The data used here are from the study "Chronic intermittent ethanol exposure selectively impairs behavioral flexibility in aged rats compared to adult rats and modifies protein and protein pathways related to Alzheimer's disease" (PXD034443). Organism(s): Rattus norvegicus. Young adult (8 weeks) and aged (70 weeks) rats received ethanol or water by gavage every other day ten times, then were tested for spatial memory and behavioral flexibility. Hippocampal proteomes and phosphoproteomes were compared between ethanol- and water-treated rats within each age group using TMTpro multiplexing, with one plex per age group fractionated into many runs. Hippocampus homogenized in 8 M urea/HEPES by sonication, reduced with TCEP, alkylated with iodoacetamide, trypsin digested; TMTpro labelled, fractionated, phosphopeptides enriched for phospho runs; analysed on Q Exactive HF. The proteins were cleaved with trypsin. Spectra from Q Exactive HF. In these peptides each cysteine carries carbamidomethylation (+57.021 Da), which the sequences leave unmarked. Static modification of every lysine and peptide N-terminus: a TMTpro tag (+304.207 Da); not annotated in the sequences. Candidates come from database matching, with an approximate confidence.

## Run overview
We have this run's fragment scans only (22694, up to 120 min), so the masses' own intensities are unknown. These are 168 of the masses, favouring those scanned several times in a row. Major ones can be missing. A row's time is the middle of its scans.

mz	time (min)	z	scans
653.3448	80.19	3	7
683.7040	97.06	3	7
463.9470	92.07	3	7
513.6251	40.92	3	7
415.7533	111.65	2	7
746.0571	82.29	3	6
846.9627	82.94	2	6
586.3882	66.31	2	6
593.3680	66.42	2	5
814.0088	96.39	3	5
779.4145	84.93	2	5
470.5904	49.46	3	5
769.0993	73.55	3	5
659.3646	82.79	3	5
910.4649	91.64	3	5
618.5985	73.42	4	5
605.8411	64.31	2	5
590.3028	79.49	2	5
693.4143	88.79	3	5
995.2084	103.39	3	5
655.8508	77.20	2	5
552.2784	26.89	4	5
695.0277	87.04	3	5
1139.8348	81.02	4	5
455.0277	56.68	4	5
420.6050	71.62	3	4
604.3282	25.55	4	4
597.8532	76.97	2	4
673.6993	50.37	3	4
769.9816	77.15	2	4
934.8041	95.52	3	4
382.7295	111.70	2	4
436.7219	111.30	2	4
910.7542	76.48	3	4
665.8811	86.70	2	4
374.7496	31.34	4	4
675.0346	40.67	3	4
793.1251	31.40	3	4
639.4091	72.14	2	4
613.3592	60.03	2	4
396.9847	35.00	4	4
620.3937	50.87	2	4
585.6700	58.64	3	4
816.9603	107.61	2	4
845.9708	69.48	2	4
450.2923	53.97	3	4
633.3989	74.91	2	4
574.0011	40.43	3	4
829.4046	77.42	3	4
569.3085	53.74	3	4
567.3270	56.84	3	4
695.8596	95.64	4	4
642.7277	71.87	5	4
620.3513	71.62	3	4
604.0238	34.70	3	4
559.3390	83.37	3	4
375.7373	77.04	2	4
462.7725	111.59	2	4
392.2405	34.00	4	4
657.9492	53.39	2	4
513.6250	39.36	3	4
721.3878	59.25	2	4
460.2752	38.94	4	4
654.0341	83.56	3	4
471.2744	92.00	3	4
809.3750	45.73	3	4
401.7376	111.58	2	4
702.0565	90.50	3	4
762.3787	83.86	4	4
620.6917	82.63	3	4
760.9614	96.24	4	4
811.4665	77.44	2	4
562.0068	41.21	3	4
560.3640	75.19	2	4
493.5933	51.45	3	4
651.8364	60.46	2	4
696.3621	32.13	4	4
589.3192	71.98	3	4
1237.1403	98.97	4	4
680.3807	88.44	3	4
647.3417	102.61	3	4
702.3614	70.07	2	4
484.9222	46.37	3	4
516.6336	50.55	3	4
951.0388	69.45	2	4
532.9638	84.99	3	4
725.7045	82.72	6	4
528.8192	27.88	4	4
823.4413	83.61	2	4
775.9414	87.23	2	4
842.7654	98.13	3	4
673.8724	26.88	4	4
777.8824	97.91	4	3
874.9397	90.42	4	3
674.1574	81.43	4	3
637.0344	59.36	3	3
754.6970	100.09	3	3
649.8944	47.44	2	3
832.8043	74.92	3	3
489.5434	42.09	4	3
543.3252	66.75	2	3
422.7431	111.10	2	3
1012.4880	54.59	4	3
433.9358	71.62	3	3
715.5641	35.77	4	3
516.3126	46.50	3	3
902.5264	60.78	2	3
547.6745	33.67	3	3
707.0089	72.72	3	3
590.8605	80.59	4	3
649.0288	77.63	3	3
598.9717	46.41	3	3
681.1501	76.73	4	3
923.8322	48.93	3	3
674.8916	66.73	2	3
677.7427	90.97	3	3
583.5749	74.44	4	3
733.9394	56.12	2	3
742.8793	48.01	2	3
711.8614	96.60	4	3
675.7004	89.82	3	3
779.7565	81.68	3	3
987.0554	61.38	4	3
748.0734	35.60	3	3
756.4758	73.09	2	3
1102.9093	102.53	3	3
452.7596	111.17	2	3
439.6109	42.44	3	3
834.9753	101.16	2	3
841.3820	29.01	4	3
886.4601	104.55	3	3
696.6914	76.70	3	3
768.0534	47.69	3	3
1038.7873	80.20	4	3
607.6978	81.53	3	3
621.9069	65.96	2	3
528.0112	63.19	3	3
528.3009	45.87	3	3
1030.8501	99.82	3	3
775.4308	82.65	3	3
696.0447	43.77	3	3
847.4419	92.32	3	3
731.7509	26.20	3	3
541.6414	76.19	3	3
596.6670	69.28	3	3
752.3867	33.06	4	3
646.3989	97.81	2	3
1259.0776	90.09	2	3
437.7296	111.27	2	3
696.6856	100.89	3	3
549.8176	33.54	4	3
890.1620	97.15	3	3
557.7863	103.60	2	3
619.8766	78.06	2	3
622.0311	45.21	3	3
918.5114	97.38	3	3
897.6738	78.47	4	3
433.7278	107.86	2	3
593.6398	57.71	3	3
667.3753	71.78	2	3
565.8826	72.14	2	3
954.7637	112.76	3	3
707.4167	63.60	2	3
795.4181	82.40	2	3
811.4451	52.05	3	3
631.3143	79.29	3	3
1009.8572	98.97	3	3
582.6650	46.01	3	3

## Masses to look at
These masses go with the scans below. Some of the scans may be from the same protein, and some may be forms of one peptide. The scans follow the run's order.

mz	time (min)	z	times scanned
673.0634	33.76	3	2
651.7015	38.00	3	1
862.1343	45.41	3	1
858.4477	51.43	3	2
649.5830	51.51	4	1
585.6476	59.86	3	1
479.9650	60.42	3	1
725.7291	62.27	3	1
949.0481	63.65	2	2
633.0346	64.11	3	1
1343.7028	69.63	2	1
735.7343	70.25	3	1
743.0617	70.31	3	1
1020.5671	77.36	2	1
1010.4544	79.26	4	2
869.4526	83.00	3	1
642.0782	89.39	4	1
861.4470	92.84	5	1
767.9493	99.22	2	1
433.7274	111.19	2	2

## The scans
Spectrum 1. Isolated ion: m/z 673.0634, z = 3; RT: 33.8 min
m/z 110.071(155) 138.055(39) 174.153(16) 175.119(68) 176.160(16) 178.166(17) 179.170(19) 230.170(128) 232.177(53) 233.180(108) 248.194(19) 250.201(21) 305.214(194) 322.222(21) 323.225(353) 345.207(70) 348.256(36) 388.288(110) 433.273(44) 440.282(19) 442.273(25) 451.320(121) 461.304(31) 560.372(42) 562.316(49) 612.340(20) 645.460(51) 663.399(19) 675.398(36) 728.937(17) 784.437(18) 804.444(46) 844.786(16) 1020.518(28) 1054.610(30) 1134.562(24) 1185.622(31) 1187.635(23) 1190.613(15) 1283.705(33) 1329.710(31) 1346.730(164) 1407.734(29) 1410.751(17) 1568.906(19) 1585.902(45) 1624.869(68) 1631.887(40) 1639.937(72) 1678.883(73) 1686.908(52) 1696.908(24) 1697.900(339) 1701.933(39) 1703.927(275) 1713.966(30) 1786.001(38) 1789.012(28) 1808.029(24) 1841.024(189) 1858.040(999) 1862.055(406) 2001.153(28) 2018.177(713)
Best match: QELESENKK
Confidence in the match: 0.90
Other contenders: -
Protein: Unconventional myosin-Va (Myo5a, Q9QYF3) (or a close relative)
Peaks accounted for:
m/z 110.071(155)[?] 138.055(39)[?] 174.153(16)[?] 175.119(68)[?] 176.160(16)[?] 178.166(17)[?] 179.170(19)[?] 230.170(128)[?] 232.177(53)[?] 233.180(108)[?] 248.194(19)[?] 250.201(21)[?] 305.214(194)[cleaved tag] 322.222(21)[?] 323.225(353)[?] 345.207(70)[?] 348.256(36)[?] 388.288(110)[?] 433.273(44)[b1] 440.282(19)[?] 442.273(25)[?] 451.320(121)[y1] 461.304(31)[?] 560.372(42)[?] 562.316(49)[b2] 612.340(20)[?] 645.460(51)[?] 663.399(19)[?] 675.398(36)[b3] 728.937(17)[?] 784.437(18)[y8-NH3(2+)] 804.444(46)[b4] 844.786(16)[?] 1020.518(28)[b6] 1054.610(30)[?] 1134.562(24)[b7] 1185.622(31)[?] 1187.635(23)[?] 1190.613(15)[?] 1283.705(33)[?] 1329.710(31)[?] 1346.730(164)[?] 1407.734(29)[?] 1410.751(17)[?] 1568.906(19)[?] 1585.902(45)[?] 1624.869(68)[?] 1631.887(40)[?] 1639.937(72)[?] 1678.883(73)[?] 1686.908(52)[?] 1696.908(24)[?] 1697.900(339)[?] 1701.933(39)[?] 1703.927(275)[?] 1713.966(30)[?] 1786.001(38)[?] 1789.012(28)[?] 1808.029(24)[?] 1841.024(189)[?] 1858.040(999)[?] 1862.055(406)[?] 2001.153(28)[?] 2018.177(713)[?]

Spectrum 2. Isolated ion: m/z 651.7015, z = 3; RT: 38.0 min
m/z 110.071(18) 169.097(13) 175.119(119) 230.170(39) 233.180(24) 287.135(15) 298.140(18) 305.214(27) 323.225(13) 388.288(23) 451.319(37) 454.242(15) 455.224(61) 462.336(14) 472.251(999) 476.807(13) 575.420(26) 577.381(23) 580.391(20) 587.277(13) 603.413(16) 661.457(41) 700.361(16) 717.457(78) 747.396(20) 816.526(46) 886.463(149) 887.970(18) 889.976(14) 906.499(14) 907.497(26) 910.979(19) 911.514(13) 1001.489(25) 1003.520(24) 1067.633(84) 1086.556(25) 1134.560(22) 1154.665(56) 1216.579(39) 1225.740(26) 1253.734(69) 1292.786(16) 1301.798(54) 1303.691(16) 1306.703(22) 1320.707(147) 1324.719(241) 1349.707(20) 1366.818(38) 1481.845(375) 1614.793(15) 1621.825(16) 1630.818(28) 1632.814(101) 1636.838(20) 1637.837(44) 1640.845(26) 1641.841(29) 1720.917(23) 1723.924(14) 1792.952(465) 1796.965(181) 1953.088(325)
Best match: KSQDSVLDPAER
Confidence in the match: 0.99
Other contenders: -
Protein: Microtubule-actin cross-linking factor 1 (Macf1, D3ZHV2)
Peaks accounted for:
m/z 110.071(18)[?] 169.097(13)[PA internal] 175.119(119)[y1] 230.170(39)[?] 233.180(24)[?] 287.135(15)[y2-NH3] 298.140(18)[PAE internal] 305.214(27)[cleaved tag] 323.225(13)[?] 388.288(23)[?] 451.319(37)[?] 454.242(15)[y4-H2O] 455.224(61)[y4-NH3] 462.336(14)[?] 472.251(999)[y4] 476.807(13)[b3(2+)] 575.420(26)[?] 577.381(23)[?] 580.391(20)[?] 587.277(13)[y5] 603.413(16)[?] 661.457(41)[?] 700.361(16)[y6] 717.457(78)[?] 747.396(20)[?] 816.526(46)[?] 886.463(149)[y8] 887.970(18)[?] 889.976(14)[?] 906.499(14)[?] 907.497(26)[?] 910.979(19)[?] 911.514(13)[?] 1001.489(25)[y9] 1003.520(24)[?] 1067.633(84)[b4] 1086.556(25)[?] 1134.560(22)[?] 1154.665(56)[b5] 1216.579(39)[y11] 1225.740(26)[a6] 1253.734(69)[b6] 1292.786(16)[?] 1301.798(54)[?] 1303.691(16)[?] 1306.703(22)[?] 1320.707(147)[?] 1324.719(241)[?] 1349.707(20)[?] 1366.818(38)[b7] 1481.845(375)[b8] 1614.793(15)[?] 1621.825(16)[?] 1630.818(28)[?] 1632.814(101)[?] 1636.838(20)[?] 1637.837(44)[?] 1640.845(26)[?] 1641.841(29)[?] 1720.917(23)[?] 1723.924(14)[?] 1792.952(465)[?] 1796.965(181)[?] 1953.088(325)[parent]

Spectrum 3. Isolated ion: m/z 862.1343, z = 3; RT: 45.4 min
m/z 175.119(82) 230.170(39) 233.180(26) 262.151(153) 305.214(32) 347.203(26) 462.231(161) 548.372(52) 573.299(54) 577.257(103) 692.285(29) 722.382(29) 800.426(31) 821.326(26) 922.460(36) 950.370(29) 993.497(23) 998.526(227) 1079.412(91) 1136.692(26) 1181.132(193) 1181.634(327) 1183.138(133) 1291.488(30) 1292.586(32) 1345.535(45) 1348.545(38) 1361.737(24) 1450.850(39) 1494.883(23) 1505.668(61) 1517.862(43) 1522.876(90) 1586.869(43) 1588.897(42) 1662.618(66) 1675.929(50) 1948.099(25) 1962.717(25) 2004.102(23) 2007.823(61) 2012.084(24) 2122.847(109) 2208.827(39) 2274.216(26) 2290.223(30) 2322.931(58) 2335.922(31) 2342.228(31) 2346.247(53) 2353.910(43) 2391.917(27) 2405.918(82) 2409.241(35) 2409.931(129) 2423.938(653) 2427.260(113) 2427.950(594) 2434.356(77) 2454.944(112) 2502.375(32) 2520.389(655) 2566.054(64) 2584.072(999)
Best match: M[+15.9949]ESQLSASKPTGGLPETAR
Confidence in the match: 0.90
Other contenders: -
Protein: Microtubule-actin cross-linking factor 1 (Macf1, D3ZHV2)
Peaks accounted for:
m/z 175.119(82)[y1] 230.170(39)[?] 233.180(26)[?] 262.151(153)[?] 305.214(32)[cleaved tag] 347.203(26)[y3] 462.231(161)[?] 548.372(52)[?] 573.299(54)[y5] 577.257(103)[?] 692.285(29)[?] 722.382(29)[?] 800.426(31)[y8] 821.326(26)[?] 922.460(36)[?] 950.370(29)[?] 993.497(23)[?] 998.526(227)[y10] 1079.412(91)[?] 1136.692(26)[?] 1181.132(193)[?] 1181.634(327)[?] 1183.138(133)[?] 1291.488(30)[?] 1292.586(32)[?] 1345.535(45)[?] 1348.545(38)[?] 1361.737(24)[?] 1450.850(39)[?] 1494.883(23)[?] 1505.668(61)[?] 1517.862(43)[y12] 1522.876(90)[b9-CH4SO] 1586.869(43)[b9] 1588.897(42)[y13] 1662.618(66)[?] 1675.929(50)[y14] 1948.099(25)[b14-CH4SO] 1962.717(25)[?] 2004.102(23)[y17] 2007.823(61)[?] 2012.084(24)[b14] 2122.847(109)[?] 2208.827(39)[?] 2274.216(26)[?] 2290.223(30)[?] 2322.931(58)[?] 2335.922(31)[?] 2342.228(31)[?] 2346.247(53)[?] 2353.910(43)[?] 2391.917(27)[?] 2405.918(82)[?] 2409.241(35)[?] 2409.931(129)[?] 2423.938(653)[?] 2427.260(113)[?] 2427.950(594)[?] 2434.356(77)[?] 2454.944(112)[?] 2502.375(32)[?] 2520.389(655)[?] 2566.054(64)[?] 2584.072(999)[?]

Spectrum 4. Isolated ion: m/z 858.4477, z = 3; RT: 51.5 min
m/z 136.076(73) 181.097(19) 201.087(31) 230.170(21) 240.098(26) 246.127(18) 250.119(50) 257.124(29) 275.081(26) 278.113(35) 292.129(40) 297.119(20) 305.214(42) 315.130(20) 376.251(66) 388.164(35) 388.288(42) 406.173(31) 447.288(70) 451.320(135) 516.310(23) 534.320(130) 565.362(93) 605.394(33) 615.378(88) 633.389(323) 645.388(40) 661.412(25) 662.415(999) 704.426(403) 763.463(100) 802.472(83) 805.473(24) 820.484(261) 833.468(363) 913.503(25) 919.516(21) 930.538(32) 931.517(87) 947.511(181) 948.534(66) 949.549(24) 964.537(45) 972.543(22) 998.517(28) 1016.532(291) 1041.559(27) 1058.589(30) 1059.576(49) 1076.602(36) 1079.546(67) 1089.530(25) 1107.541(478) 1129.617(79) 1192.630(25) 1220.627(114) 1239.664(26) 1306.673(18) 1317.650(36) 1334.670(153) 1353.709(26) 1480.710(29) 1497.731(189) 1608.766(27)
Best match: AASVAENCINYQQGTPNK
Confidence in the match: 0.99
Other contenders: -
Protein: Latexin (Lxn, Q64361)
Peaks accounted for:
m/z 136.076(73)[imm Y] 181.097(19)[?] 201.087(31)[AE internal] 230.170(21)[?] 240.098(26)[?] 246.127(18)[?] 250.119(50)[NY-CO internal] 257.124(29)[QQ internal] 275.081(26)[NC internal] 278.113(35)[NY internal] 292.129(40)[YQ internal] 297.119(20)[AEN-H2O internal] 305.214(42)[cleaved tag] 315.130(20)[AEN internal] 376.251(66)[b1] 388.164(35)[NCI internal] 388.288(42)[?] 406.173(31)[NYQ internal] 447.288(70)[b2] 451.320(135)[y1] 516.310(23)[b3-H2O] 534.320(130)[b3] 565.362(93)[y2] 605.394(33)[a4] 615.378(88)[b4-H2O] 633.389(323)[b4] 645.388(40)[y3-NH3] 661.412(25)[?] 662.415(999)[y3] 704.426(403)[b5] 763.463(100)[y4] 802.472(83)[y5-H2O] 805.473(24)[a6] 820.484(261)[y5] 833.468(363)[b6] 913.503(25)[?] 919.516(21)[a7] 930.538(32)[y6-H2O] 931.517(87)[y6-NH3] 947.511(181)[b7] 948.534(66)[y6] 949.549(24)[?] 964.537(45)[?] 972.543(22)[?] 998.517(28)[?] 1016.532(291)[?] 1041.559(27)[?] 1058.589(30)[y7-H2O] 1059.576(49)[y7-NH3] 1076.602(36)[y7] 1079.546(67)[a8] 1089.530(25)[b8-H2O] 1107.541(478)[b8] 1129.617(79)[?] 1192.630(25)[a9] 1220.627(114)[b9] 1239.664(26)[y8] 1306.673(18)[a10] 1317.650(36)[b10-NH3] 1334.670(153)[b10] 1353.709(26)[y9] 1480.710(29)[b11-NH3] 1497.731(189)[b11] 1608.766(27)[b12-NH3]

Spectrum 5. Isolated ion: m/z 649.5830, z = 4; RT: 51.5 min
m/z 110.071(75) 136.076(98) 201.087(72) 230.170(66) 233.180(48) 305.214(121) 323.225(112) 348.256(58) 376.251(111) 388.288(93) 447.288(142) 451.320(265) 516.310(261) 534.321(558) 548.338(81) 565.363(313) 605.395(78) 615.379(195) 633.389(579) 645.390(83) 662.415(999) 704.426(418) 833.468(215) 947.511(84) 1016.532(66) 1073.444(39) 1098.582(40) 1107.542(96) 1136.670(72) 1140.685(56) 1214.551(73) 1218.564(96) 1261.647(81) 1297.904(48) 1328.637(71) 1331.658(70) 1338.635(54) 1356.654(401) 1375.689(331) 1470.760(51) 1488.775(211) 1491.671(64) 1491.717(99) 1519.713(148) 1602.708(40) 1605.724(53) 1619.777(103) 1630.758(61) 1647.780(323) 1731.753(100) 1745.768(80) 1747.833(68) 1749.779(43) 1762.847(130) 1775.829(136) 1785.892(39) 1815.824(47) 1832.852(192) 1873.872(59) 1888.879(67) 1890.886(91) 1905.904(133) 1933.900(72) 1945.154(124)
Best match: not identified

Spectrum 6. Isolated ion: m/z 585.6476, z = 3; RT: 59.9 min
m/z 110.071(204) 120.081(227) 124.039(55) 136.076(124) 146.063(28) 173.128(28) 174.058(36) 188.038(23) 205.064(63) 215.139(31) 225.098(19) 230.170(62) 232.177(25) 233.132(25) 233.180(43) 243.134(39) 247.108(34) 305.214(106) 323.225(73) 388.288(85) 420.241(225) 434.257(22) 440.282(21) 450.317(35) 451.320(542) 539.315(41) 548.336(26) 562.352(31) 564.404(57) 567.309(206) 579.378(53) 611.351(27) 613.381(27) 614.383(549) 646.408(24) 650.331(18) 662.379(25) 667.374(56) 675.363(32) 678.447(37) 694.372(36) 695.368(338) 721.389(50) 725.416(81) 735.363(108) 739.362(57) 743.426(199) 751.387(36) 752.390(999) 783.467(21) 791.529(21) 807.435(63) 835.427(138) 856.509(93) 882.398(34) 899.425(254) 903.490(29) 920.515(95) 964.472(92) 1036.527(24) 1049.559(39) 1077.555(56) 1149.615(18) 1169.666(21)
Best match: DFQGM[+15.9949]LEYK
Confidence in the match: 0.99
Other contenders: -
Protein: Unconventional myosin-Va (Myo5a, Q9QYF3)
Peaks accounted for:
m/z 110.071(204)[?] 120.081(227)[imm F] 124.039(55)[?] 136.076(124)[imm Y] 146.063(28)[?] 173.128(28)[?] 174.058(36)[?] 188.038(23)[?] 205.064(63)[GM[+15.9949] internal] 215.139(31)[LE-CO internal] 225.098(19)[?] 230.170(62)[?] 232.177(25)[?] 233.132(25)[?] 233.180(43)[?] 243.134(39)[LE internal] 247.108(34)[?] 305.214(106)[cleaved tag] 323.225(73)[?] 388.288(85)[?] 420.241(225)[b1] 434.257(22)[?] 440.282(21)[?] 450.317(35)[?] 451.320(542)[y1] 539.315(41)[a2] 548.336(26)[?] 562.352(31)[?] 564.404(57)[?] 567.309(206)[b2] 579.378(53)[?] 611.351(27)[?] 613.381(27)[?] 614.383(549)[y2] 646.408(24)[?] 650.331(18)[?] 662.379(25)[?] 667.374(56)[a3] 675.363(32)[?] 678.447(37)[?] 694.372(36)[?] 695.368(338)[b3] 721.389(50)[?] 725.416(81)[y3-H2O] 735.363(108)[b4-NH3] 739.362(57)[?] 743.426(199)[y3] 751.387(36)[?] 752.390(999)[b4] 783.467(21)[?] 791.529(21)[?] 807.435(63)[?] 835.427(138)[b5-CH4SO] 856.509(93)[y4] 882.398(34)[b5-NH3] 899.425(254)[b5] 903.490(29)[?] 920.515(95)[?] 964.472(92)[?] 1036.527(24)[?] 1049.559(39)[?] 1077.555(56)[b7-CH4SO] 1149.615(18)[?] 1169.666(21)[?]

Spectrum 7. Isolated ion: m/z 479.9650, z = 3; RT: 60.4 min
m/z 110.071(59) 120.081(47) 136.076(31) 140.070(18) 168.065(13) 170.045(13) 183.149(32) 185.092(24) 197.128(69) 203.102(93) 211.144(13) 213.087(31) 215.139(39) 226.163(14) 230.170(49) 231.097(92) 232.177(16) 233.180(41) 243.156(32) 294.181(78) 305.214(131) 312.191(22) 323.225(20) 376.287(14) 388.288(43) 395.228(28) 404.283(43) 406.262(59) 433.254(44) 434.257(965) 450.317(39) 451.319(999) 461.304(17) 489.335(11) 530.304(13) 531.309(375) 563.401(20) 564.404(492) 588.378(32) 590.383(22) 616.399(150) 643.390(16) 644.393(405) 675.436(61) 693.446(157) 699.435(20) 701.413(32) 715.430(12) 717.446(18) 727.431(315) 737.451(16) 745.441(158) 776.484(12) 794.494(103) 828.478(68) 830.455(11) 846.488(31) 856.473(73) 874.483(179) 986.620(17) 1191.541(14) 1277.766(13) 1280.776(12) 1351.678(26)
Best match: EPLTELK
Confidence in the match: 0.99
Other contenders: -
Protein: Microtubule-actin cross-linking factor 1 (Macf1, D3ZHV2)
Peaks accounted for:
m/z 110.071(59)[?] 120.081(47)[?] 136.076(31)[?] 140.070(18)[?] 168.065(13)[?] 170.045(13)[?] 183.149(32)[PL-CO internal] 185.092(24)[?] 197.128(69)[LT-H2O internal] 203.102(93)[TE-CO internal] 211.144(13)[PL internal] 213.087(31)[TE-H2O internal] 215.139(39)[LT internal] 226.163(14)[y1(2+)] 230.170(49)[?] 231.097(92)[TE internal] 232.177(16)[?] 233.180(41)[?] 243.156(32)[?] 294.181(78)[PLT-H2O internal] 305.214(131)[cleaved tag] 312.191(22)[PLT internal] 323.225(20)[?] 376.287(14)[?] 388.288(43)[?] 395.228(28)[?] 404.283(43)[?] 406.262(59)[a1] 433.254(44)[?] 434.257(965)[b1] 450.317(39)[?] 451.319(999)[y1] 461.304(17)[?] 489.335(11)[?] 530.304(13)[?] 531.309(375)[b2] 563.401(20)[?] 564.404(492)[y2] 588.378(32)[?] 590.383(22)[?] 616.399(150)[a3] 643.390(16)[?] 644.393(405)[b3] 675.436(61)[y3-H2O] 693.446(157)[y3] 699.435(20)[?] 701.413(32)[?] 715.430(12)[?] 717.446(18)[a4] 727.431(315)[b4-H2O] 737.451(16)[?] 745.441(158)[b4] 776.484(12)[y4-H2O] 794.494(103)[y4] 828.478(68)[?] 830.455(11)[?] 846.488(31)[a5] 856.473(73)[b5-H2O] 874.483(179)[b5] 986.620(17)[y6-H2O] 1191.541(14)[?] 1277.766(13)[?] 1280.776(12)[?] 1351.678(26)[?]

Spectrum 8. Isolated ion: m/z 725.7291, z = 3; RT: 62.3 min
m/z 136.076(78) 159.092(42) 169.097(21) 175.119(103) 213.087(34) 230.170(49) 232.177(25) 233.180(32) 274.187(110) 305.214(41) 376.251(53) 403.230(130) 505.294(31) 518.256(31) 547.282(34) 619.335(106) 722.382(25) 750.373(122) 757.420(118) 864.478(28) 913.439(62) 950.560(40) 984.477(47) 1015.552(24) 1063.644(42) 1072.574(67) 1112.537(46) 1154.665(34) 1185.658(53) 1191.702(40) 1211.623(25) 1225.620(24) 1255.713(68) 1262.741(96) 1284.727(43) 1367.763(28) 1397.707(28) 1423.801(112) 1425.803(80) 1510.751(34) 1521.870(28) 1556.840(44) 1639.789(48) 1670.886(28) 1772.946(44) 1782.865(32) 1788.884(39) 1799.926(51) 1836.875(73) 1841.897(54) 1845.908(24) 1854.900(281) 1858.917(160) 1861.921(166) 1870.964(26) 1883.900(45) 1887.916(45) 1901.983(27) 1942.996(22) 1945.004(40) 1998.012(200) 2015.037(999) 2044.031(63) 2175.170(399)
Best match: AENMYAQIKDEVR
Confidence in the match: 0.99
Other contenders: -
Protein: Microtubule-actin cross-linking factor 1 (Macf1, D3ZHV2)
Peaks accounted for:
m/z 136.076(78)[imm Y] 159.092(42)[?] 169.097(21)[?] 175.119(103)[y1] 213.087(34)[?] 230.170(49)[?] 232.177(25)[?] 233.180(32)[?] 274.187(110)[y2] 305.214(41)[cleaved tag] 376.251(53)[b1] 403.230(130)[y3] 505.294(31)[b2] 518.256(31)[y4] 547.282(34)[?] 619.335(106)[b3] 722.382(25)[a4] 750.373(122)[b4] 757.420(118)[?] 864.478(28)[?] 913.439(62)[b5] 950.560(40)[y5] 984.477(47)[b6] 1015.552(24)[?] 1063.644(42)[y6] 1072.574(67)[?] 1112.537(46)[b7] 1154.665(34)[?] 1185.658(53)[?] 1191.702(40)[y7] 1211.623(25)[?] 1225.620(24)[b8] 1255.713(68)[?] 1262.741(96)[y8] 1284.727(43)[?] 1367.763(28)[?] 1397.707(28)[?] 1423.801(112)[?] 1425.803(80)[y9] 1510.751(34)[?] 1521.870(28)[?] 1556.840(44)[y10] 1639.789(48)[?] 1670.886(28)[y11] 1772.946(44)[b10] 1782.865(32)[?] 1788.884(39)[?] 1799.926(51)[y12] 1836.875(73)[?] 1841.897(54)[?] 1845.908(24)[?] 1854.900(281)[?] 1858.917(160)[?] 1861.921(166)[?] 1870.964(26)[?] 1883.900(45)[?] 1887.916(45)[?] 1901.983(27)[b11] 1942.996(22)[?] 1945.004(40)[?] 1998.012(200)[?] 2015.037(999)[?] 2044.031(63)[?] 2175.170(399)[parent]

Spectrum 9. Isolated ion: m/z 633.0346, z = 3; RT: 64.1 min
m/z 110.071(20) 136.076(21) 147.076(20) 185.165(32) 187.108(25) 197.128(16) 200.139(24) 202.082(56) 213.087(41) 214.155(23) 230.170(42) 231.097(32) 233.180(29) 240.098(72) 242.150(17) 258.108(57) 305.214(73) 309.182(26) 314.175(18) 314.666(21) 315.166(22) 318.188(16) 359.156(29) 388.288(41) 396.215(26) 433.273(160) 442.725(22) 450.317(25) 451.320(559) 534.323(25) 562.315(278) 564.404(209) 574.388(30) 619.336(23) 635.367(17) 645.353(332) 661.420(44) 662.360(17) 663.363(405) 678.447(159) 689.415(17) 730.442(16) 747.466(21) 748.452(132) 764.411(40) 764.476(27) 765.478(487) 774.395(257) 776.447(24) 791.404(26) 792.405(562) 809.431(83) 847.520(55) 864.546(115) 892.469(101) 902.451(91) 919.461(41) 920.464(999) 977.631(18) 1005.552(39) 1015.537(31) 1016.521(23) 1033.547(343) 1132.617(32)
Best match: QETEQLVSNLK
Confidence in the match: 0.99
Other contenders: -
Protein: Unconventional myosin-Va (Myo5a, Q9QYF3)
Peaks accounted for:
m/z 110.071(20)[?] 136.076(21)[?] 147.076(20)[?] 185.165(32)[?] 187.108(25)[VS internal] 197.128(16)[?] 200.139(24)[?] 202.082(56)[SN internal] 213.087(41)[ET-H2O internal] 214.155(23)[QL-CO internal] 230.170(42)[?] 231.097(32)[ET internal] 233.180(29)[?] 240.098(72)[EQ-H2O internal] 242.150(17)[QL internal] 258.108(57)[EQ internal] 305.214(73)[cleaved tag] 309.182(26)[?] 314.175(18)[?] 314.666(21)[?] 315.166(22)[SNL internal] 318.188(16)[?] 359.156(29)[TEQ internal] 388.288(41)[?] 396.215(26)[?] 433.273(160)[b1] 442.725(22)[?] 450.317(25)[?] 451.320(559)[y1] 534.323(25)[a2] 562.315(278)[b2] 564.404(209)[y2] 574.388(30)[?] 619.336(23)[?] 635.367(17)[a3] 645.353(332)[b3-H2O] 661.420(44)[y3-NH3] 662.360(17)[?] 663.363(405)[b3] 678.447(159)[y3] 689.415(17)[?] 730.442(16)[?] 747.466(21)[y4-H2O] 748.452(132)[y4-NH3] 764.411(40)[a4] 764.476(27)[?] 765.478(487)[y4] 774.395(257)[b4-H2O] 776.447(24)[?] 791.404(26)[?] 792.405(562)[b4] 809.431(83)[?] 847.520(55)[y5-NH3] 864.546(115)[y5] 892.469(101)[a5] 902.451(91)[b5-H2O] 919.461(41)[?] 920.464(999)[b5] 977.631(18)[y6] 1005.552(39)[a6] 1015.537(31)[b6-H2O] 1016.521(23)[b6-NH3] 1033.547(343)[b6] 1132.617(32)[b7]

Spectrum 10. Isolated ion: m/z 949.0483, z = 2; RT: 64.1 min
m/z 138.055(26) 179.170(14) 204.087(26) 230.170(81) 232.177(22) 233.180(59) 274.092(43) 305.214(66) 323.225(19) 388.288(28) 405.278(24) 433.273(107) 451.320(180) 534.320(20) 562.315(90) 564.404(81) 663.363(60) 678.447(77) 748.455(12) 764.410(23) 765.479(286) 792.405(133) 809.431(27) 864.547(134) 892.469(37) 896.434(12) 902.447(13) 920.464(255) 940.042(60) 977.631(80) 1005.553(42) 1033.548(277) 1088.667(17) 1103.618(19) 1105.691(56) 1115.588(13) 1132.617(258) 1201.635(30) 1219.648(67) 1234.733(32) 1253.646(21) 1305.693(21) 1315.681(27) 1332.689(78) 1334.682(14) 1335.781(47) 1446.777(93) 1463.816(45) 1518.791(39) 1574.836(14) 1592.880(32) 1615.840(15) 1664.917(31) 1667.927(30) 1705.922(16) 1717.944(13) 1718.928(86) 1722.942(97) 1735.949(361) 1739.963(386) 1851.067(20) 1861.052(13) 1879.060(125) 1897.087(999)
The same neutral mass as scan 9, in a different charge state and at about the same time. The peaks in common include that scan's b6, b7, y1, y2, y3, y4, y5 and y6.
Best match: QETEQLVSNLK
Confidence in the match: 0.99
Other contenders: -
Protein: Unconventional myosin-Va (Myo5a, Q9QYF3)
Peaks accounted for:
m/z 138.055(26)[?] 179.170(14)[?] 204.087(26)[?] 230.170(81)[?] 232.177(22)[?] 233.180(59)[?] 274.092(43)[?] 305.214(66)[cleaved tag] 323.225(19)[?] 388.288(28)[?] 405.278(24)[a1] 433.273(107)[b1] 451.320(180)[y1] 534.320(20)[a2] 562.315(90)[b2] 564.404(81)[y2] 663.363(60)[b3] 678.447(77)[y3] 748.455(12)[y4-NH3] 764.410(23)[a4] 765.479(286)[y4] 792.405(133)[b4] 809.431(27)[?] 864.547(134)[y5] 892.469(37)[a5] 896.434(12)[?] 902.447(13)[b5-H2O] 920.464(255)[b5] 940.042(60)[parent-H2O(2+)] 977.631(80)[y6] 1005.553(42)[a6] 1033.548(277)[b6] 1088.667(17)[y7-NH3] 1103.618(19)[?] 1105.691(56)[y7] 1115.588(13)[b7-NH3] 1132.617(258)[b7] 1201.635(30)[b8-H2O] 1219.648(67)[b8] 1234.733(32)[y8] 1253.646(21)[?] 1305.693(21)[?] 1315.681(27)[b9-H2O] 1332.689(78)[?] 1334.682(14)[?] 1335.781(47)[y9] 1446.777(93)[b10] 1463.816(45)[?] 1518.791(39)[?] 1574.836(14)[?] 1592.880(32)[?] 1615.840(15)[?] 1664.917(31)[?] 1667.927(30)[?] 1705.922(16)[?] 1717.944(13)[?] 1718.928(86)[?] 1722.942(97)[?] 1735.949(361)[?] 1739.963(386)[?] 1851.067(20)[?] 1861.052(13)[?] 1879.060(125)[?] 1897.087(999)[parent]

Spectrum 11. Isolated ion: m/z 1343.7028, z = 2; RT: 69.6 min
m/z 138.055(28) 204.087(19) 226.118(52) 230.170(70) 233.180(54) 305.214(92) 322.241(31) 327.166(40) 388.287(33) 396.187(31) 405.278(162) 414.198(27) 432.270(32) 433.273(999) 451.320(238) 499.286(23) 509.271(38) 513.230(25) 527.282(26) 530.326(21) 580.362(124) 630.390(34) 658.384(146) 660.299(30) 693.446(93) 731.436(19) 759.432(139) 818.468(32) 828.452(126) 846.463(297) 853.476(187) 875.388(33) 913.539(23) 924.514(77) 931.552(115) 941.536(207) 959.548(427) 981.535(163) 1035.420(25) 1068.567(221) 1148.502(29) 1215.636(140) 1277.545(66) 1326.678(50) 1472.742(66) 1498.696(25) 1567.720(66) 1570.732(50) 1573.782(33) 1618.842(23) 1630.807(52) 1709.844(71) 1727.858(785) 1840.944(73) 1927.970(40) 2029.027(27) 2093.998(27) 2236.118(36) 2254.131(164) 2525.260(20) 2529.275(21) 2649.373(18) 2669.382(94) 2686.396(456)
Best match: QPQTSLPGTEQFSGACLEK
Confidence in the match: 0.99
Other contenders: -
Protein: Microtubule-actin cross-linking factor 1 (Macf1, D3ZHV2)
Peaks accounted for:
m/z 138.055(28)[?] 204.087(19)[?] 226.118(52)[PQ internal] 230.170(70)[?] 233.180(54)[?] 305.214(92)[cleaved tag] 322.241(31)[?] 327.166(40)[PQT internal] 388.287(33)[?] 396.187(31)[?] 405.278(162)[a1] 414.198(27)[PQTS internal] 432.270(32)[?] 433.273(999)[b1] 451.320(238)[y1] 499.286(23)[?] 509.271(38)[?] 513.230(25)[PGTEQ internal] 527.282(26)[PQTSL internal] 530.326(21)[b2] 580.362(124)[y2] 630.390(34)[a3] 658.384(146)[b3] 660.299(30)[PGTEQF internal] 693.446(93)[y3] 731.436(19)[a4] 759.432(139)[b4] 818.468(32)[a5] 828.452(126)[b5-H2O] 846.463(297)[b5] 853.476(187)[y4] 875.388(33)[?] 913.539(23)[?] 924.514(77)[y5] 931.552(115)[a6] 941.536(207)[b6-H2O] 959.548(427)[b6] 981.535(163)[y6] 1035.420(25)[?] 1068.567(221)[y7] 1148.502(29)[?] 1215.636(140)[y8] 1277.545(66)[?] 1326.678(50)[b10-NH3] 1472.742(66)[y10] 1498.696(25)[?] 1567.720(66)[?] 1570.732(50)[?] 1573.782(33)[y11] 1618.842(23)[b12] 1630.807(52)[y12] 1709.844(71)[y13-H2O] 1727.858(785)[y13] 1840.944(73)[y14] 1927.970(40)[y15] 2029.027(27)[y16] 2093.998(27)[?] 2236.118(36)[?] 2254.131(164)[y18] 2525.260(20)[?] 2529.275(21)[?] 2649.373(18)[?] 2669.382(94)[?] 2686.396(456)[parent]

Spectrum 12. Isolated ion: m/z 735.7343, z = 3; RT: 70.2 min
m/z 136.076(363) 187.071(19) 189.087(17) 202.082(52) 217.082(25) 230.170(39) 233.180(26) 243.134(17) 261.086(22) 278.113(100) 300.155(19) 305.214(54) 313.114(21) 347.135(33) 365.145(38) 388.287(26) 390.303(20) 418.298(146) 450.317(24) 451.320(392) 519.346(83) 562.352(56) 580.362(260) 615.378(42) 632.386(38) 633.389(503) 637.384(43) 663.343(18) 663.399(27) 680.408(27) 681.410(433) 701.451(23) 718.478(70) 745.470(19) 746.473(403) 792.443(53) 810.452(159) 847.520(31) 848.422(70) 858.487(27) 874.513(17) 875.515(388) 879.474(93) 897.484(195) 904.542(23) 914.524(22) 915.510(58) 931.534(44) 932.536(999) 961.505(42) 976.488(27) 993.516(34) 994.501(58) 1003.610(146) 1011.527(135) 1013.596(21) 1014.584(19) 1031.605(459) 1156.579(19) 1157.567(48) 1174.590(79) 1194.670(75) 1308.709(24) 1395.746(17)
Best match: LTNLEGVYNSETEK
Confidence in the match: 0.99
Other contenders: -
Protein: Unconventional myosin-Va (Myo5a, Q9QYF3)
Peaks accounted for:
m/z 136.076(363)[imm Y] 187.071(19)[EG internal] 189.087(17)[SE-CO internal] 202.082(52)[NS internal] 217.082(25)[SE internal] 230.170(39)[?] 233.180(26)[?] 243.134(17)[LE internal] 261.086(22)[?] 278.113(100)[YN internal] 300.155(19)[LEG internal] 305.214(54)[cleaved tag] 313.114(21)[?] 347.135(33)[YNS-H2O internal] 365.145(38)[YNS internal] 388.287(26)[?] 390.303(20)[a1] 418.298(146)[b1] 450.317(24)[?] 451.320(392)[y1] 519.346(83)[b2] 562.352(56)[y2-H2O] 580.362(260)[y2] 615.378(42)[b3-H2O] 632.386(38)[?] 633.389(503)[b3] 637.384(43)[?] 663.343(18)[?] 663.399(27)[y3-H2O] 680.408(27)[?] 681.410(433)[y3] 701.451(23)[?] 718.478(70)[a4] 745.470(19)[?] 746.473(403)[b4] 792.443(53)[y4-H2O] 810.452(159)[y4] 847.520(31)[a5] 848.422(70)[?] 858.487(27)[b5-NH3] 874.513(17)[?] 875.515(388)[b5] 879.474(93)[y5-H2O] 897.484(195)[y5] 904.542(23)[a6] 914.524(22)[b6-H2O] 915.510(58)[b6-NH3] 931.534(44)[?] 932.536(999)[b6] 961.505(42)[?] 976.488(27)[?] 993.516(34)[y6-H2O] 994.501(58)[y6-NH3] 1003.610(146)[a7] 1011.527(135)[y6] 1013.596(21)[b7-H2O] 1014.584(19)[b7-NH3] 1031.605(459)[b7] 1156.579(19)[y7-H2O] 1157.567(48)[y7-NH3] 1174.590(79)[y7] 1194.670(75)[b8] 1308.709(24)[b9] 1395.746(17)[b10]
Probable second peptide in the scan: GWDQGLLGM[+15.9949]CEGEK/3 at m/z 735.37, with y3 637.38, b3 663.34, b5 848.42, b6 961.51

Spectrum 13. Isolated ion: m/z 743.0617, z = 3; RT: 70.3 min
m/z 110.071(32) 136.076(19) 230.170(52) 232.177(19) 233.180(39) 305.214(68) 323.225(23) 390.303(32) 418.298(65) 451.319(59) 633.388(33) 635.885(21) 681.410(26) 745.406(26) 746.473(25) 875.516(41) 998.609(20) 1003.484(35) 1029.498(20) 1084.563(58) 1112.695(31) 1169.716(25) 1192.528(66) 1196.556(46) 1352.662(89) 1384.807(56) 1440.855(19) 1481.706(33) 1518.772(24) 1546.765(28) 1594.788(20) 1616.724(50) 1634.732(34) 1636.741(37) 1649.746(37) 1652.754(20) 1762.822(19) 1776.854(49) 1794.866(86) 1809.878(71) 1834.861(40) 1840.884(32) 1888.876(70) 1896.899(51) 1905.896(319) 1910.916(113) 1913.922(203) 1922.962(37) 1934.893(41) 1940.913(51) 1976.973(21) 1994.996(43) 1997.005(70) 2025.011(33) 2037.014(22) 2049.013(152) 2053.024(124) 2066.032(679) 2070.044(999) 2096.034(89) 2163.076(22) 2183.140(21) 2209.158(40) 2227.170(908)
Best match: LTNLEGVYNSETEK, carrying a sodium ion in place of a proton (+21.982 Da) at an undetermined site
Confidence in the match: 0.40
Other contenders: -
Protein: Unconventional myosin-Va (Myo5a, Q9QYF3), if the peptide is right
Peaks accounted for:
m/z 110.071(32)[?] 136.076(19)[imm Y] 230.170(52)[?] 232.177(19)[?] 233.180(39)[?] 305.214(68)[cleaved tag] 323.225(23)[?] 390.303(32)[a1] 418.298(65)[b1] 451.319(59)[y1] 633.388(33)[b3] 635.885(21)[?] 681.410(26)[y3] 745.406(26)[?] 746.473(25)[b4] 875.516(41)[b5] 998.609(20)[?] 1003.484(35)[?] 1029.498(20)[?] 1084.563(58)[?] 1112.695(31)[?] 1169.716(25)[?] 1192.528(66)[?] 1196.556(46)[?] 1352.662(89)[y9] 1384.807(56)[?] 1440.855(19)[?] 1481.706(33)[y10] 1518.772(24)[a11] 1546.765(28)[b11] 1594.788(20)[y11] 1616.724(50)[?] 1634.732(34)[?] 1636.741(37)[?] 1649.746(37)[?] 1652.754(20)[?] 1762.822(19)[?] 1776.854(49)[b13] 1794.866(86)[?] 1809.878(71)[y13] 1834.861(40)[?] 1840.884(32)[?] 1888.876(70)[?] 1896.899(51)[?] 1905.896(319)[?] 1910.916(113)[?] 1913.922(203)[?] 1922.962(37)[?] 1934.893(41)[?] 1940.913(51)[?] 1976.973(21)[?] 1994.996(43)[?] 1997.005(70)[?] 2025.011(33)[?] 2037.014(22)[?] 2049.013(152)[?] 2053.024(124)[?] 2066.032(679)[?] 2070.044(999)[?] 2096.034(89)[?] 2163.076(22)[?] 2183.140(21)[?] 2209.158(40)[?] 2227.170(908)[parent]

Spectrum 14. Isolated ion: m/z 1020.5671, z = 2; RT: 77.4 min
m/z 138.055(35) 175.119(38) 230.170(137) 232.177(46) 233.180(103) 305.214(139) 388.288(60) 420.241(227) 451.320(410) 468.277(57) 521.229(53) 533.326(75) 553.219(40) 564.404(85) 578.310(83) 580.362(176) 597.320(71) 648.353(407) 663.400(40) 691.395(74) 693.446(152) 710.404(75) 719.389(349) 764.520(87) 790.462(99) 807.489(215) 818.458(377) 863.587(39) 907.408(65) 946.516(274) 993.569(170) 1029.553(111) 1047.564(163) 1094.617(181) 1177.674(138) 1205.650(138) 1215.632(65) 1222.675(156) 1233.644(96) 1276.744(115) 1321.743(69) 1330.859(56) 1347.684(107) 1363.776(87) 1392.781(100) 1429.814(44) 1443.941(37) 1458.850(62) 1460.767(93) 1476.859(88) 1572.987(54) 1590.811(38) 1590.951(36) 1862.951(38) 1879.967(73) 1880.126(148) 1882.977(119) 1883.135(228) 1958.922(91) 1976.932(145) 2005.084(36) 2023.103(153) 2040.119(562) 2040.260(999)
Best match: DIDAVQTWNLEK
Confidence in the match: 0.99
Other contenders: -
Protein: Microtubule-actin cross-linking factor 1 (Macf1, D3ZHV2)
Peaks accounted for:
m/z 138.055(35)[?] 175.119(38)[?] 230.170(137)[?] 232.177(46)[?] 233.180(103)[?] 305.214(139)[cleaved tag] 388.288(60)[?] 420.241(227)[b1] 451.320(410)[y1] 468.277(57)[?] 521.229(53)[?] 533.326(75)[b2] 553.219(40)[?] 564.404(85)[?] 578.310(83)[?] 580.362(176)[y2] 597.320(71)[?] 648.353(407)[b3] 663.400(40)[?] 691.395(74)[a4] 693.446(152)[y3] 710.404(75)[?] 719.389(349)[b4] 764.520(87)[?] 790.462(99)[y4-NH3] 807.489(215)[y4] 818.458(377)[b5] 863.587(39)[?] 907.408(65)[?] 946.516(274)[b6] 993.569(170)[y5] 1029.553(111)[b7-H2O] 1047.564(163)[b7] 1094.617(181)[y6] 1177.674(138)[?] 1205.650(138)[y7-NH3] 1215.632(65)[b8-H2O] 1222.675(156)[y7] 1233.644(96)[b8] 1276.744(115)[?] 1321.743(69)[y8] 1330.859(56)[?] 1347.684(107)[b9] 1363.776(87)[?] 1392.781(100)[y9] 1429.814(44)[?] 1443.941(37)[?] 1458.850(62)[?] 1460.767(93)[b10] 1476.859(88)[?] 1572.987(54)[?] 1590.811(38)[?] 1590.951(36)[?] 1862.951(38)[?] 1879.967(73)[?] 1880.126(148)[?] 1882.977(119)[?] 1883.135(228)[?] 1958.922(91)[?] 1976.932(145)[?] 2005.084(36)[?] 2023.103(153)[?] 2040.119(562)[parent] 2040.260(999)[?]

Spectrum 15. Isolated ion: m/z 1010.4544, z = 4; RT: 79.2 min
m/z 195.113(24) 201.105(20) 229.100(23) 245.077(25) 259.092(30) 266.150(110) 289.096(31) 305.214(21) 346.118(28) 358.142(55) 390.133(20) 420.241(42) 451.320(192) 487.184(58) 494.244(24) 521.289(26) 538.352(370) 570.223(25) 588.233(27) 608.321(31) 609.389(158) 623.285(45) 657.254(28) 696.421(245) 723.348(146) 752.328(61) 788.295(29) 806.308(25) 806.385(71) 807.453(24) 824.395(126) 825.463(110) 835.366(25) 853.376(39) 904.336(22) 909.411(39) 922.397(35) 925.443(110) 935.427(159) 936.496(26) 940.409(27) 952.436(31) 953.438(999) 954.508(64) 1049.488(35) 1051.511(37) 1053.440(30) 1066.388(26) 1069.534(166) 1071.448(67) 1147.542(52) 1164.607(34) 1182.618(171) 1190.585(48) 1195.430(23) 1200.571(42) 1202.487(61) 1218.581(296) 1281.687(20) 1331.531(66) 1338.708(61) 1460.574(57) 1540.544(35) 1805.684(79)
Best match: DTSDTEPPAPMEETSMMEECQGVLDEESASK
Confidence in the match: 0.99
Other contenders: -
Protein: Intracellular hyaluronan-binding protein 4 (Habp4, A1L1K8)
Peaks accounted for:
m/z 195.113(24)[PP internal] 201.105(20)[PM-CO internal] 229.100(23)[PM internal] 245.077(25)[DE internal] 259.092(30)[EE internal] 266.150(110)[PPA internal] 289.096(31)[CQ internal] 305.214(21)[cleaved tag] 346.118(28)[CQG internal] 358.142(55)[PME internal] 390.133(20)[MEE internal] 420.241(42)[b1] 451.320(192)[y1] 487.184(58)[PMEE internal] 494.244(24)[PPAPM internal] 521.289(26)[b2] 538.352(370)[y2] 570.223(25)[?] 588.233(27)[PMEET internal] 608.321(31)[b3] 609.389(158)[y3] 623.285(45)[PPAPME internal] 657.254(28)[?] 696.421(245)[y4] 723.348(146)[b4] 752.328(61)[?] 788.295(29)[?] 806.308(25)[?] 806.385(71)[b5-H2O] 807.453(24)[y5-H2O] 824.395(126)[b5] 825.463(110)[y5] 835.366(25)[?] 853.376(39)[?] 904.336(22)[?] 909.411(39)[?] 922.397(35)[?] 925.443(110)[a6] 935.427(159)[b6-H2O] 936.496(26)[y6-H2O] 940.409(27)[?] 952.436(31)[?] 953.438(999)[b6] 954.508(64)[y6] 1049.488(35)[?] 1051.511(37)[?] 1053.440(30)[?] 1066.388(26)[?] 1069.534(166)[y7] 1071.448(67)[?] 1147.542(52)[b8] 1164.607(34)[y8-H2O] 1182.618(171)[y8] 1190.585(48)[a9] 1195.430(23)[?] 1200.571(42)[b9-H2O] 1202.487(61)[?] 1218.581(296)[b9] 1281.687(20)[y9] 1331.531(66)[?] 1338.708(61)[y10] 1460.574(57)[?] 1540.544(35)[?] 1805.684(79)[?]

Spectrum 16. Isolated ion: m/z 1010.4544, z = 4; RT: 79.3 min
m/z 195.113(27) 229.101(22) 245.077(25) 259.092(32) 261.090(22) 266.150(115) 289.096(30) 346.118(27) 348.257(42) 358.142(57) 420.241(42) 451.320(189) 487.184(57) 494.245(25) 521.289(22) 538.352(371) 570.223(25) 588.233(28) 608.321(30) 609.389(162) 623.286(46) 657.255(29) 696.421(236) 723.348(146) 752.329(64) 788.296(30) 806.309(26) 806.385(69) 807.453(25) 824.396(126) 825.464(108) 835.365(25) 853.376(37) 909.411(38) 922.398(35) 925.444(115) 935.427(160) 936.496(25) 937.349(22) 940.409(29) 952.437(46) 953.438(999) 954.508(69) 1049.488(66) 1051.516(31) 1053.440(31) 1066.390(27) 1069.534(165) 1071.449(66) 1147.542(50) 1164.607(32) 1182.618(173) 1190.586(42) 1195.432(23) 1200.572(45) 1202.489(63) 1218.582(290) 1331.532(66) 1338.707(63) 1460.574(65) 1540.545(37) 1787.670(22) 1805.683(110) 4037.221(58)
Same precursor as scan 15 and at about the same time. Recurring here: scan 15's y2, y3, y4, y5, y6, y7, y8 and y10.
Best match: DTSDTEPPAPMEETSMMEECQGVLDEESASK
Confidence in the match: 0.99
Other contenders: -
Protein: Intracellular hyaluronan-binding protein 4 (Habp4, A1L1K8)
Peaks accounted for:
m/z 195.113(27)[PP internal] 229.101(22)[PM internal] 245.077(25)[DE internal] 259.092(32)[EE internal] 261.090(22)[ME internal] 266.150(115)[PPA internal] 289.096(30)[CQ internal] 346.118(27)[CQG internal] 348.257(42)[?] 358.142(57)[PME internal] 420.241(42)[b1] 451.320(189)[y1] 487.184(57)[PMEE internal] 494.245(25)[PPAPM internal] 521.289(22)[b2] 538.352(371)[y2] 570.223(25)[?] 588.233(28)[PMEET internal] 608.321(30)[b3] 609.389(162)[y3] 623.286(46)[PPAPME internal] 657.255(29)[?] 696.421(236)[y4] 723.348(146)[b4] 752.329(64)[?] 788.296(30)[?] 806.309(26)[?] 806.385(69)[b5-H2O] 807.453(25)[y5-H2O] 824.396(126)[b5] 825.464(108)[y5] 835.365(25)[?] 853.376(37)[?] 909.411(38)[?] 922.398(35)[?] 925.444(115)[a6] 935.427(160)[b6-H2O] 936.496(25)[y6-H2O] 937.349(22)[?] 940.409(29)[?] 952.437(46)[?] 953.438(999)[b6] 954.508(69)[y6] 1049.488(66)[?] 1051.516(31)[y7-H2O] 1053.440(31)[?] 1066.390(27)[?] 1069.534(165)[y7] 1071.449(66)[?] 1147.542(50)[b8] 1164.607(32)[y8-H2O] 1182.618(173)[y8] 1190.586(42)[a9] 1195.432(23)[?] 1200.572(45)[b9-H2O] 1202.489(63)[?] 1218.582(290)[b9] 1331.532(66)[?] 1338.707(63)[y10] 1460.574(65)[?] 1540.545(37)[?] 1787.670(22)[?] 1805.683(110)[?] 4037.221(58)[?]

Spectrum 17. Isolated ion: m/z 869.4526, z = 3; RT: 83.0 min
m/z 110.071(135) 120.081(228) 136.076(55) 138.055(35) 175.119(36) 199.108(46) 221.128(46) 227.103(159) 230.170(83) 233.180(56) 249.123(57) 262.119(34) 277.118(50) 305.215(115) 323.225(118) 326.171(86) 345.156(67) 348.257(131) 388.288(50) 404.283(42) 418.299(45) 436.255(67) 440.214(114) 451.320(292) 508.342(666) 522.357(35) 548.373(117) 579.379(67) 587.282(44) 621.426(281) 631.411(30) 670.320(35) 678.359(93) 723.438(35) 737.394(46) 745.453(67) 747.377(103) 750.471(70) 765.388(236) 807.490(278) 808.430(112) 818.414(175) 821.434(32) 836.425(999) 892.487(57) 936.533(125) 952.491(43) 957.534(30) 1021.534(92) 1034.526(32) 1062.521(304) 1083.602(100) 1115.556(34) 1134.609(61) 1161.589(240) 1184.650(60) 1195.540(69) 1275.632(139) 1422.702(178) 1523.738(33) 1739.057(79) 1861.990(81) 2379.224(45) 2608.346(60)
Best match: MGQGSAPEVNFTFEGEIGK
Confidence in the match: 0.99
Other contenders: -
Protein: Latexin (Lxn, Q64361)
Peaks accounted for:
m/z 110.071(135)[?] 120.081(228)[imm F] 136.076(55)[?] 138.055(35)[?] 175.119(36)[?] 199.108(46)[PE-CO internal] 221.128(46)[FT-CO internal] 227.103(159)[PE internal] 230.170(83)[?] 233.180(56)[?] 249.123(57)[FT internal] 262.119(34)[NF internal] 277.118(50)[FE internal] 305.215(115)[cleaved tag] 323.225(118)[?] 326.171(86)[PEV internal] 345.156(67)[?] 348.257(131)[?] 388.288(50)[?] 404.283(42)[?] 418.299(45)[?] 436.255(67)[b1] 440.214(114)[PEVN internal] 451.320(292)[y1] 508.342(666)[y2] 522.357(35)[?] 548.373(117)[?] 579.379(67)[?] 587.282(44)[PEVNF internal] 621.426(281)[y3] 631.411(30)[?] 670.320(35)[?] 678.359(93)[b4] 723.438(35)[?] 737.394(46)[a5] 745.453(67)[?] 747.377(103)[b5-H2O] 750.471(70)[y4] 765.388(236)[b5] 807.490(278)[y5] 808.430(112)[a6] 818.414(175)[b6-H2O] 821.434(32)[?] 836.425(999)[b6] 892.487(57)[?] 936.533(125)[y6] 952.491(43)[?] 957.534(30)[?] 1021.534(92)[?] 1034.526(32)[a8] 1062.521(304)[b8] 1083.602(100)[y7] 1115.556(34)[?] 1134.609(61)[?] 1161.589(240)[b9] 1184.650(60)[y8] 1195.540(69)[?] 1275.632(139)[b10] 1422.702(178)[b11] 1523.738(33)[b12] 1739.057(79)[?] 1861.990(81)[?] 2379.224(45)[?] 2608.346(60)[?]

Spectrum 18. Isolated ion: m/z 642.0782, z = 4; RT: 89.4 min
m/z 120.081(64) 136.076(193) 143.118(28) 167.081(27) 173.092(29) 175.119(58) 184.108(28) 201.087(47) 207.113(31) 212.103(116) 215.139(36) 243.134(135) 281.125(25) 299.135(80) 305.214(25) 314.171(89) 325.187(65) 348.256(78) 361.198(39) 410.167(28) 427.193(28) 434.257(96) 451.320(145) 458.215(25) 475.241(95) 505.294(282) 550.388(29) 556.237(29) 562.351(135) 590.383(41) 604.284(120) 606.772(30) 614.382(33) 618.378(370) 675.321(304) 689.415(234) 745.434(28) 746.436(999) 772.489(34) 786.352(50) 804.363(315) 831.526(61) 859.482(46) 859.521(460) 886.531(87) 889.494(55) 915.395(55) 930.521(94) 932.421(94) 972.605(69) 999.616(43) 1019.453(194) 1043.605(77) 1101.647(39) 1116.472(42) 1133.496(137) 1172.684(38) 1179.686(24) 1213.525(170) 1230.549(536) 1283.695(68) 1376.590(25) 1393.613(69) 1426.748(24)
Best match: EALAGLLEAYPNSQEAENWR
Confidence in the match: 0.99
Other contenders: -
Protein: Microtubule-actin cross-linking factor 1 (Macf1, D3ZHV2)
Peaks accounted for:
m/z 120.081(64)[?] 136.076(193)[imm Y] 143.118(28)[?] 167.081(27)[?] 173.092(29)[EA-CO internal] 175.119(58)[y1] 184.108(28)[PN-CO internal] 201.087(47)[EA internal] 207.113(31)[?] 212.103(116)[PN internal] 215.139(36)[LE-CO internal] 243.134(135)[LE internal] 281.125(25)[PNS-H2O internal] 299.135(80)[PNS internal] 305.214(25)[cleaved tag] 314.171(89)[LEA internal] 325.187(65)[?] 348.256(78)[?] 361.198(39)[y2] 410.167(28)[?] 427.193(28)[PNSQ internal] 434.257(96)[b1] 451.320(145)[?] 458.215(25)[y3-NH3] 475.241(95)[y3] 505.294(282)[b2] 550.388(29)[?] 556.237(29)[PNSQE internal] 562.351(135)[?] 590.383(41)[a3] 604.284(120)[y4] 606.772(30)[y10-H2O(2+)] 614.382(33)[?] 618.378(370)[b3] 675.321(304)[y5] 689.415(234)[b4] 745.434(28)[?] 746.436(999)[b5] 772.489(34)[?] 786.352(50)[y6-H2O] 804.363(315)[y6] 831.526(61)[a6] 859.482(46)[?] 859.521(460)[b6] 886.531(87)[?] 889.494(55)[?] 915.395(55)[y7-NH3] 930.521(94)[?] 932.421(94)[y7] 972.605(69)[b7] 999.616(43)[?] 1019.453(194)[y8] 1043.605(77)[?] 1101.647(39)[b8] 1116.472(42)[y9-NH3] 1133.496(137)[y9] 1172.684(38)[b9] 1179.686(24)[?] 1213.525(170)[y10-NH3] 1230.549(536)[y10] 1283.695(68)[?] 1376.590(25)[y11-NH3] 1393.613(69)[y11] 1426.748(24)[?]

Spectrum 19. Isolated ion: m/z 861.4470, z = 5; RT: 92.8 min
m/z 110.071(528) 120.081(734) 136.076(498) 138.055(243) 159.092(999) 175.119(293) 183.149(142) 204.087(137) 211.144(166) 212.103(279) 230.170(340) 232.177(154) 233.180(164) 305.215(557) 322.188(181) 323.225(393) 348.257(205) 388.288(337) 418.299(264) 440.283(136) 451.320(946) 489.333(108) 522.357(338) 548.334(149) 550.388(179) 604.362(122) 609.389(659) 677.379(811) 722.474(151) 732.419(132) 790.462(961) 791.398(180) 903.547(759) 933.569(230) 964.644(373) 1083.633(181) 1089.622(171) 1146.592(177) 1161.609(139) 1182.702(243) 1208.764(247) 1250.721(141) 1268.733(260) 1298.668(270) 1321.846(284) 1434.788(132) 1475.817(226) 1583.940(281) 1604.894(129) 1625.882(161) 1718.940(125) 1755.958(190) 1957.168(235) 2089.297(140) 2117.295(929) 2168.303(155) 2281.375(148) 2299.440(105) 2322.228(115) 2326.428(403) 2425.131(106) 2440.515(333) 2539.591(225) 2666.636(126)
Best match: ATAELIWLNGKEEEELACDWSDSNPNISAK
Confidence in the match: 0.90
Other contenders: -
Protein: Microtubule-actin cross-linking factor 1 (Macf1, D3ZHV2)
Peaks accounted for:
m/z 110.071(528)[?] 120.081(734)[?] 136.076(498)[?] 138.055(243)[?] 159.092(999)[imm W] 175.119(293)[?] 183.149(142)[?] 204.087(137)[?] 211.144(166)[?] 212.103(279)[?] 230.170(340)[?] 232.177(154)[?] 233.180(164)[?] 305.215(557)[cleaved tag] 322.188(181)[?] 323.225(393)[?] 348.257(205)[a1] 388.288(337)[?] 418.299(264)[?] 440.283(136)[?] 451.320(946)[y1] 489.333(108)[?] 522.357(338)[y2] 548.334(149)[b3] 550.388(179)[?] 604.362(122)[?] 609.389(659)[y3] 677.379(811)[b4] 722.474(151)[y4] 732.419(132)[?] 790.462(961)[b5] 791.398(180)[?] 903.547(759)[b6] 933.569(230)[y6] 964.644(373)[?] 1083.633(181)[?] 1089.622(171)[b7] 1146.592(177)[?] 1161.609(139)[?] 1182.702(243)[?] 1208.764(247)[?] 1250.721(141)[?] 1268.733(260)[?] 1298.668(270)[?] 1321.846(284)[?] 1434.788(132)[?] 1475.817(226)[?] 1583.940(281)[?] 1604.894(129)[?] 1625.882(161)[?] 1718.940(125)[?] 1755.958(190)[?] 1957.168(235)[?] 2089.297(140)[?] 2117.295(929)[?] 2168.303(155)[?] 2281.375(148)[?] 2299.440(105)[?] 2322.228(115)[b15] 2326.428(403)[?] 2425.131(106)[?] 2440.515(333)[?] 2539.591(225)[?] 2666.636(126)[?]

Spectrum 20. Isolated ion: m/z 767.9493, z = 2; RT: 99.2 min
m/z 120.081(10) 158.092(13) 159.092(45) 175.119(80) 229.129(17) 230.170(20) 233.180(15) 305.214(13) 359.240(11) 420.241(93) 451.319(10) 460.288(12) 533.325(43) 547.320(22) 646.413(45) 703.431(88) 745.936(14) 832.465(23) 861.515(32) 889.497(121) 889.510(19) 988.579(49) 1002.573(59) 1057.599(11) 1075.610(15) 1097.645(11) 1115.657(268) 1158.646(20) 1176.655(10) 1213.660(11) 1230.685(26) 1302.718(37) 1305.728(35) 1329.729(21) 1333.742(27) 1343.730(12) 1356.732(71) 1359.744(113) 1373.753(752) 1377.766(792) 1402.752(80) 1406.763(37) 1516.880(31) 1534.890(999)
Best match: DLLGWVSTLAR
Confidence in the match: 0.99
Other contenders: -
Protein: Microtubule-actin cross-linking factor 1 (Macf1, D3ZHV2)
Peaks accounted for:
m/z 120.081(10)[?] 158.092(13)[y1-NH3] 159.092(45)[imm W] 175.119(80)[y1] 229.129(17)[y2-NH3] 230.170(20)[?] 233.180(15)[?] 305.214(13)[cleaved tag] 359.240(11)[y3] 420.241(93)[b1] 451.319(10)[?] 460.288(12)[y4] 533.325(43)[b2] 547.320(22)[y5] 646.413(45)[b3] 703.431(88)[b4] 745.936(14)[?] 832.465(23)[y7] 861.515(32)[a5] 889.497(121)[y8] 889.510(19)[b5] 988.579(49)[b6] 1002.573(59)[y9] 1057.599(11)[b7-H2O] 1075.610(15)[b7] 1097.645(11)[y10-H2O] 1115.657(268)[y10] 1158.646(20)[b8-H2O] 1176.655(10)[b8] 1213.660(11)[?] 1230.685(26)[?] 1302.718(37)[?] 1305.728(35)[?] 1329.729(21)[?] 1333.742(27)[?] 1343.730(12)[?] 1356.732(71)[?] 1359.744(113)[?] 1373.753(752)[?] 1377.766(792)[?] 1402.752(80)[?] 1406.763(37)[?] 1516.880(31)[?] 1534.890(999)[parent]

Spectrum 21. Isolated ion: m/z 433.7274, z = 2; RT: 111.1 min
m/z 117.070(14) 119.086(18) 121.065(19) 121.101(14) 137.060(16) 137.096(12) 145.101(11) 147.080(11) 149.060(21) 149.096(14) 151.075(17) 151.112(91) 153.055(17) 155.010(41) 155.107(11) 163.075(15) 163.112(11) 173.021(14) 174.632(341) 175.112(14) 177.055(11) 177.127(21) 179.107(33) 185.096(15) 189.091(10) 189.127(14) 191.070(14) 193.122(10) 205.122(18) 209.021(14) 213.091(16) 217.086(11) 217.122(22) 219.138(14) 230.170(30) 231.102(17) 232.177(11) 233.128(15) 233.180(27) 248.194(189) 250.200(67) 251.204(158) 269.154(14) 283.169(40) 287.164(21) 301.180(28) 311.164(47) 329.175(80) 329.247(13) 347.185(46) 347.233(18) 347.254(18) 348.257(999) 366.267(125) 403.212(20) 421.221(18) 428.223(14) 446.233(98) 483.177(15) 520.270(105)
Best match: unknown

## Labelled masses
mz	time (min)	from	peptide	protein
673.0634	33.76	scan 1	QELESENKK	Myo5a (or a close relative)
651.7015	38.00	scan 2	KSQDSVLDPAER	Macf1
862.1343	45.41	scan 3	M[+15.9949]ESQLSASKPTGGLPETAR	Macf1
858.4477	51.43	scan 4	AASVAENCINYQQGTPNK	Lxn
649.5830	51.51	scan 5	unassigned	-
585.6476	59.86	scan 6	DFQGM[+15.9949]LEYK	Myo5a
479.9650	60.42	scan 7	EPLTELK	Macf1
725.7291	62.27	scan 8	AENMYAQIKDEVR	Macf1
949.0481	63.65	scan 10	QETEQLVSNLK	Myo5a
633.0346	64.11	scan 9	QETEQLVSNLK	Myo5a
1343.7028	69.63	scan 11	QPQTSLPGTEQFSGACLEK	Macf1
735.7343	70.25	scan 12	LTNLEGVYNSETEK	Myo5a
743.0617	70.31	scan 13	LTNLEGVYNSETEK and a sodium ion in place of a proton (+21.982 Da), position not fixed by the fragments (only a guess)	Myo5a, if the peptide is right
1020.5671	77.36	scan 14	DIDAVQTWNLEK	Macf1
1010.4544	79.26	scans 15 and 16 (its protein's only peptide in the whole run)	DTSDTEPPAPMEETSMMEECQGVLDEESASK	Habp4 (rests on one peptide)
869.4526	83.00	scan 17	MGQGSAPEVNFTFEGEIGK	Lxn
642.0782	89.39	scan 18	EALAGLLEAYPNSQEAENWR	Macf1
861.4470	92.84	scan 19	ATAELIWLNGKEEEELACDWSDSNPNISAK	Macf1
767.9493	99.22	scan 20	DLLGWVSTLAR	Macf1
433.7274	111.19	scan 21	unassigned	-

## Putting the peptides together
- Scans 1, 6, 9, 10 and 12: 4 peptides of Unconventional myosin-Va (Myo5a, Q9QYF3). These scans cover residues 950-963, 1018-1028, 1209-1217 and 1445-1453 of its 1828 residues. 1 of the peptides could also come from a close relative. Scan 13 may belong here too.
- Scans 2, 3, 7, 8, 11, 14, 18, 19 and 20: 9 peptides of Microtubule-actin cross-linking factor 1 (Macf1, D3ZHV2). These scans cover residues 56-67, 689-718, 966-977, 1433-1443, 1701-1719, 2462-2481, 3907-3919, 4237-4243 and 4393-4411 of its 5430 residues.
- Scans 4 and 17: 2 peptides of Latexin (Lxn, Q64361). These scans cover residues 14-31 and 80-98 of its 223 residues.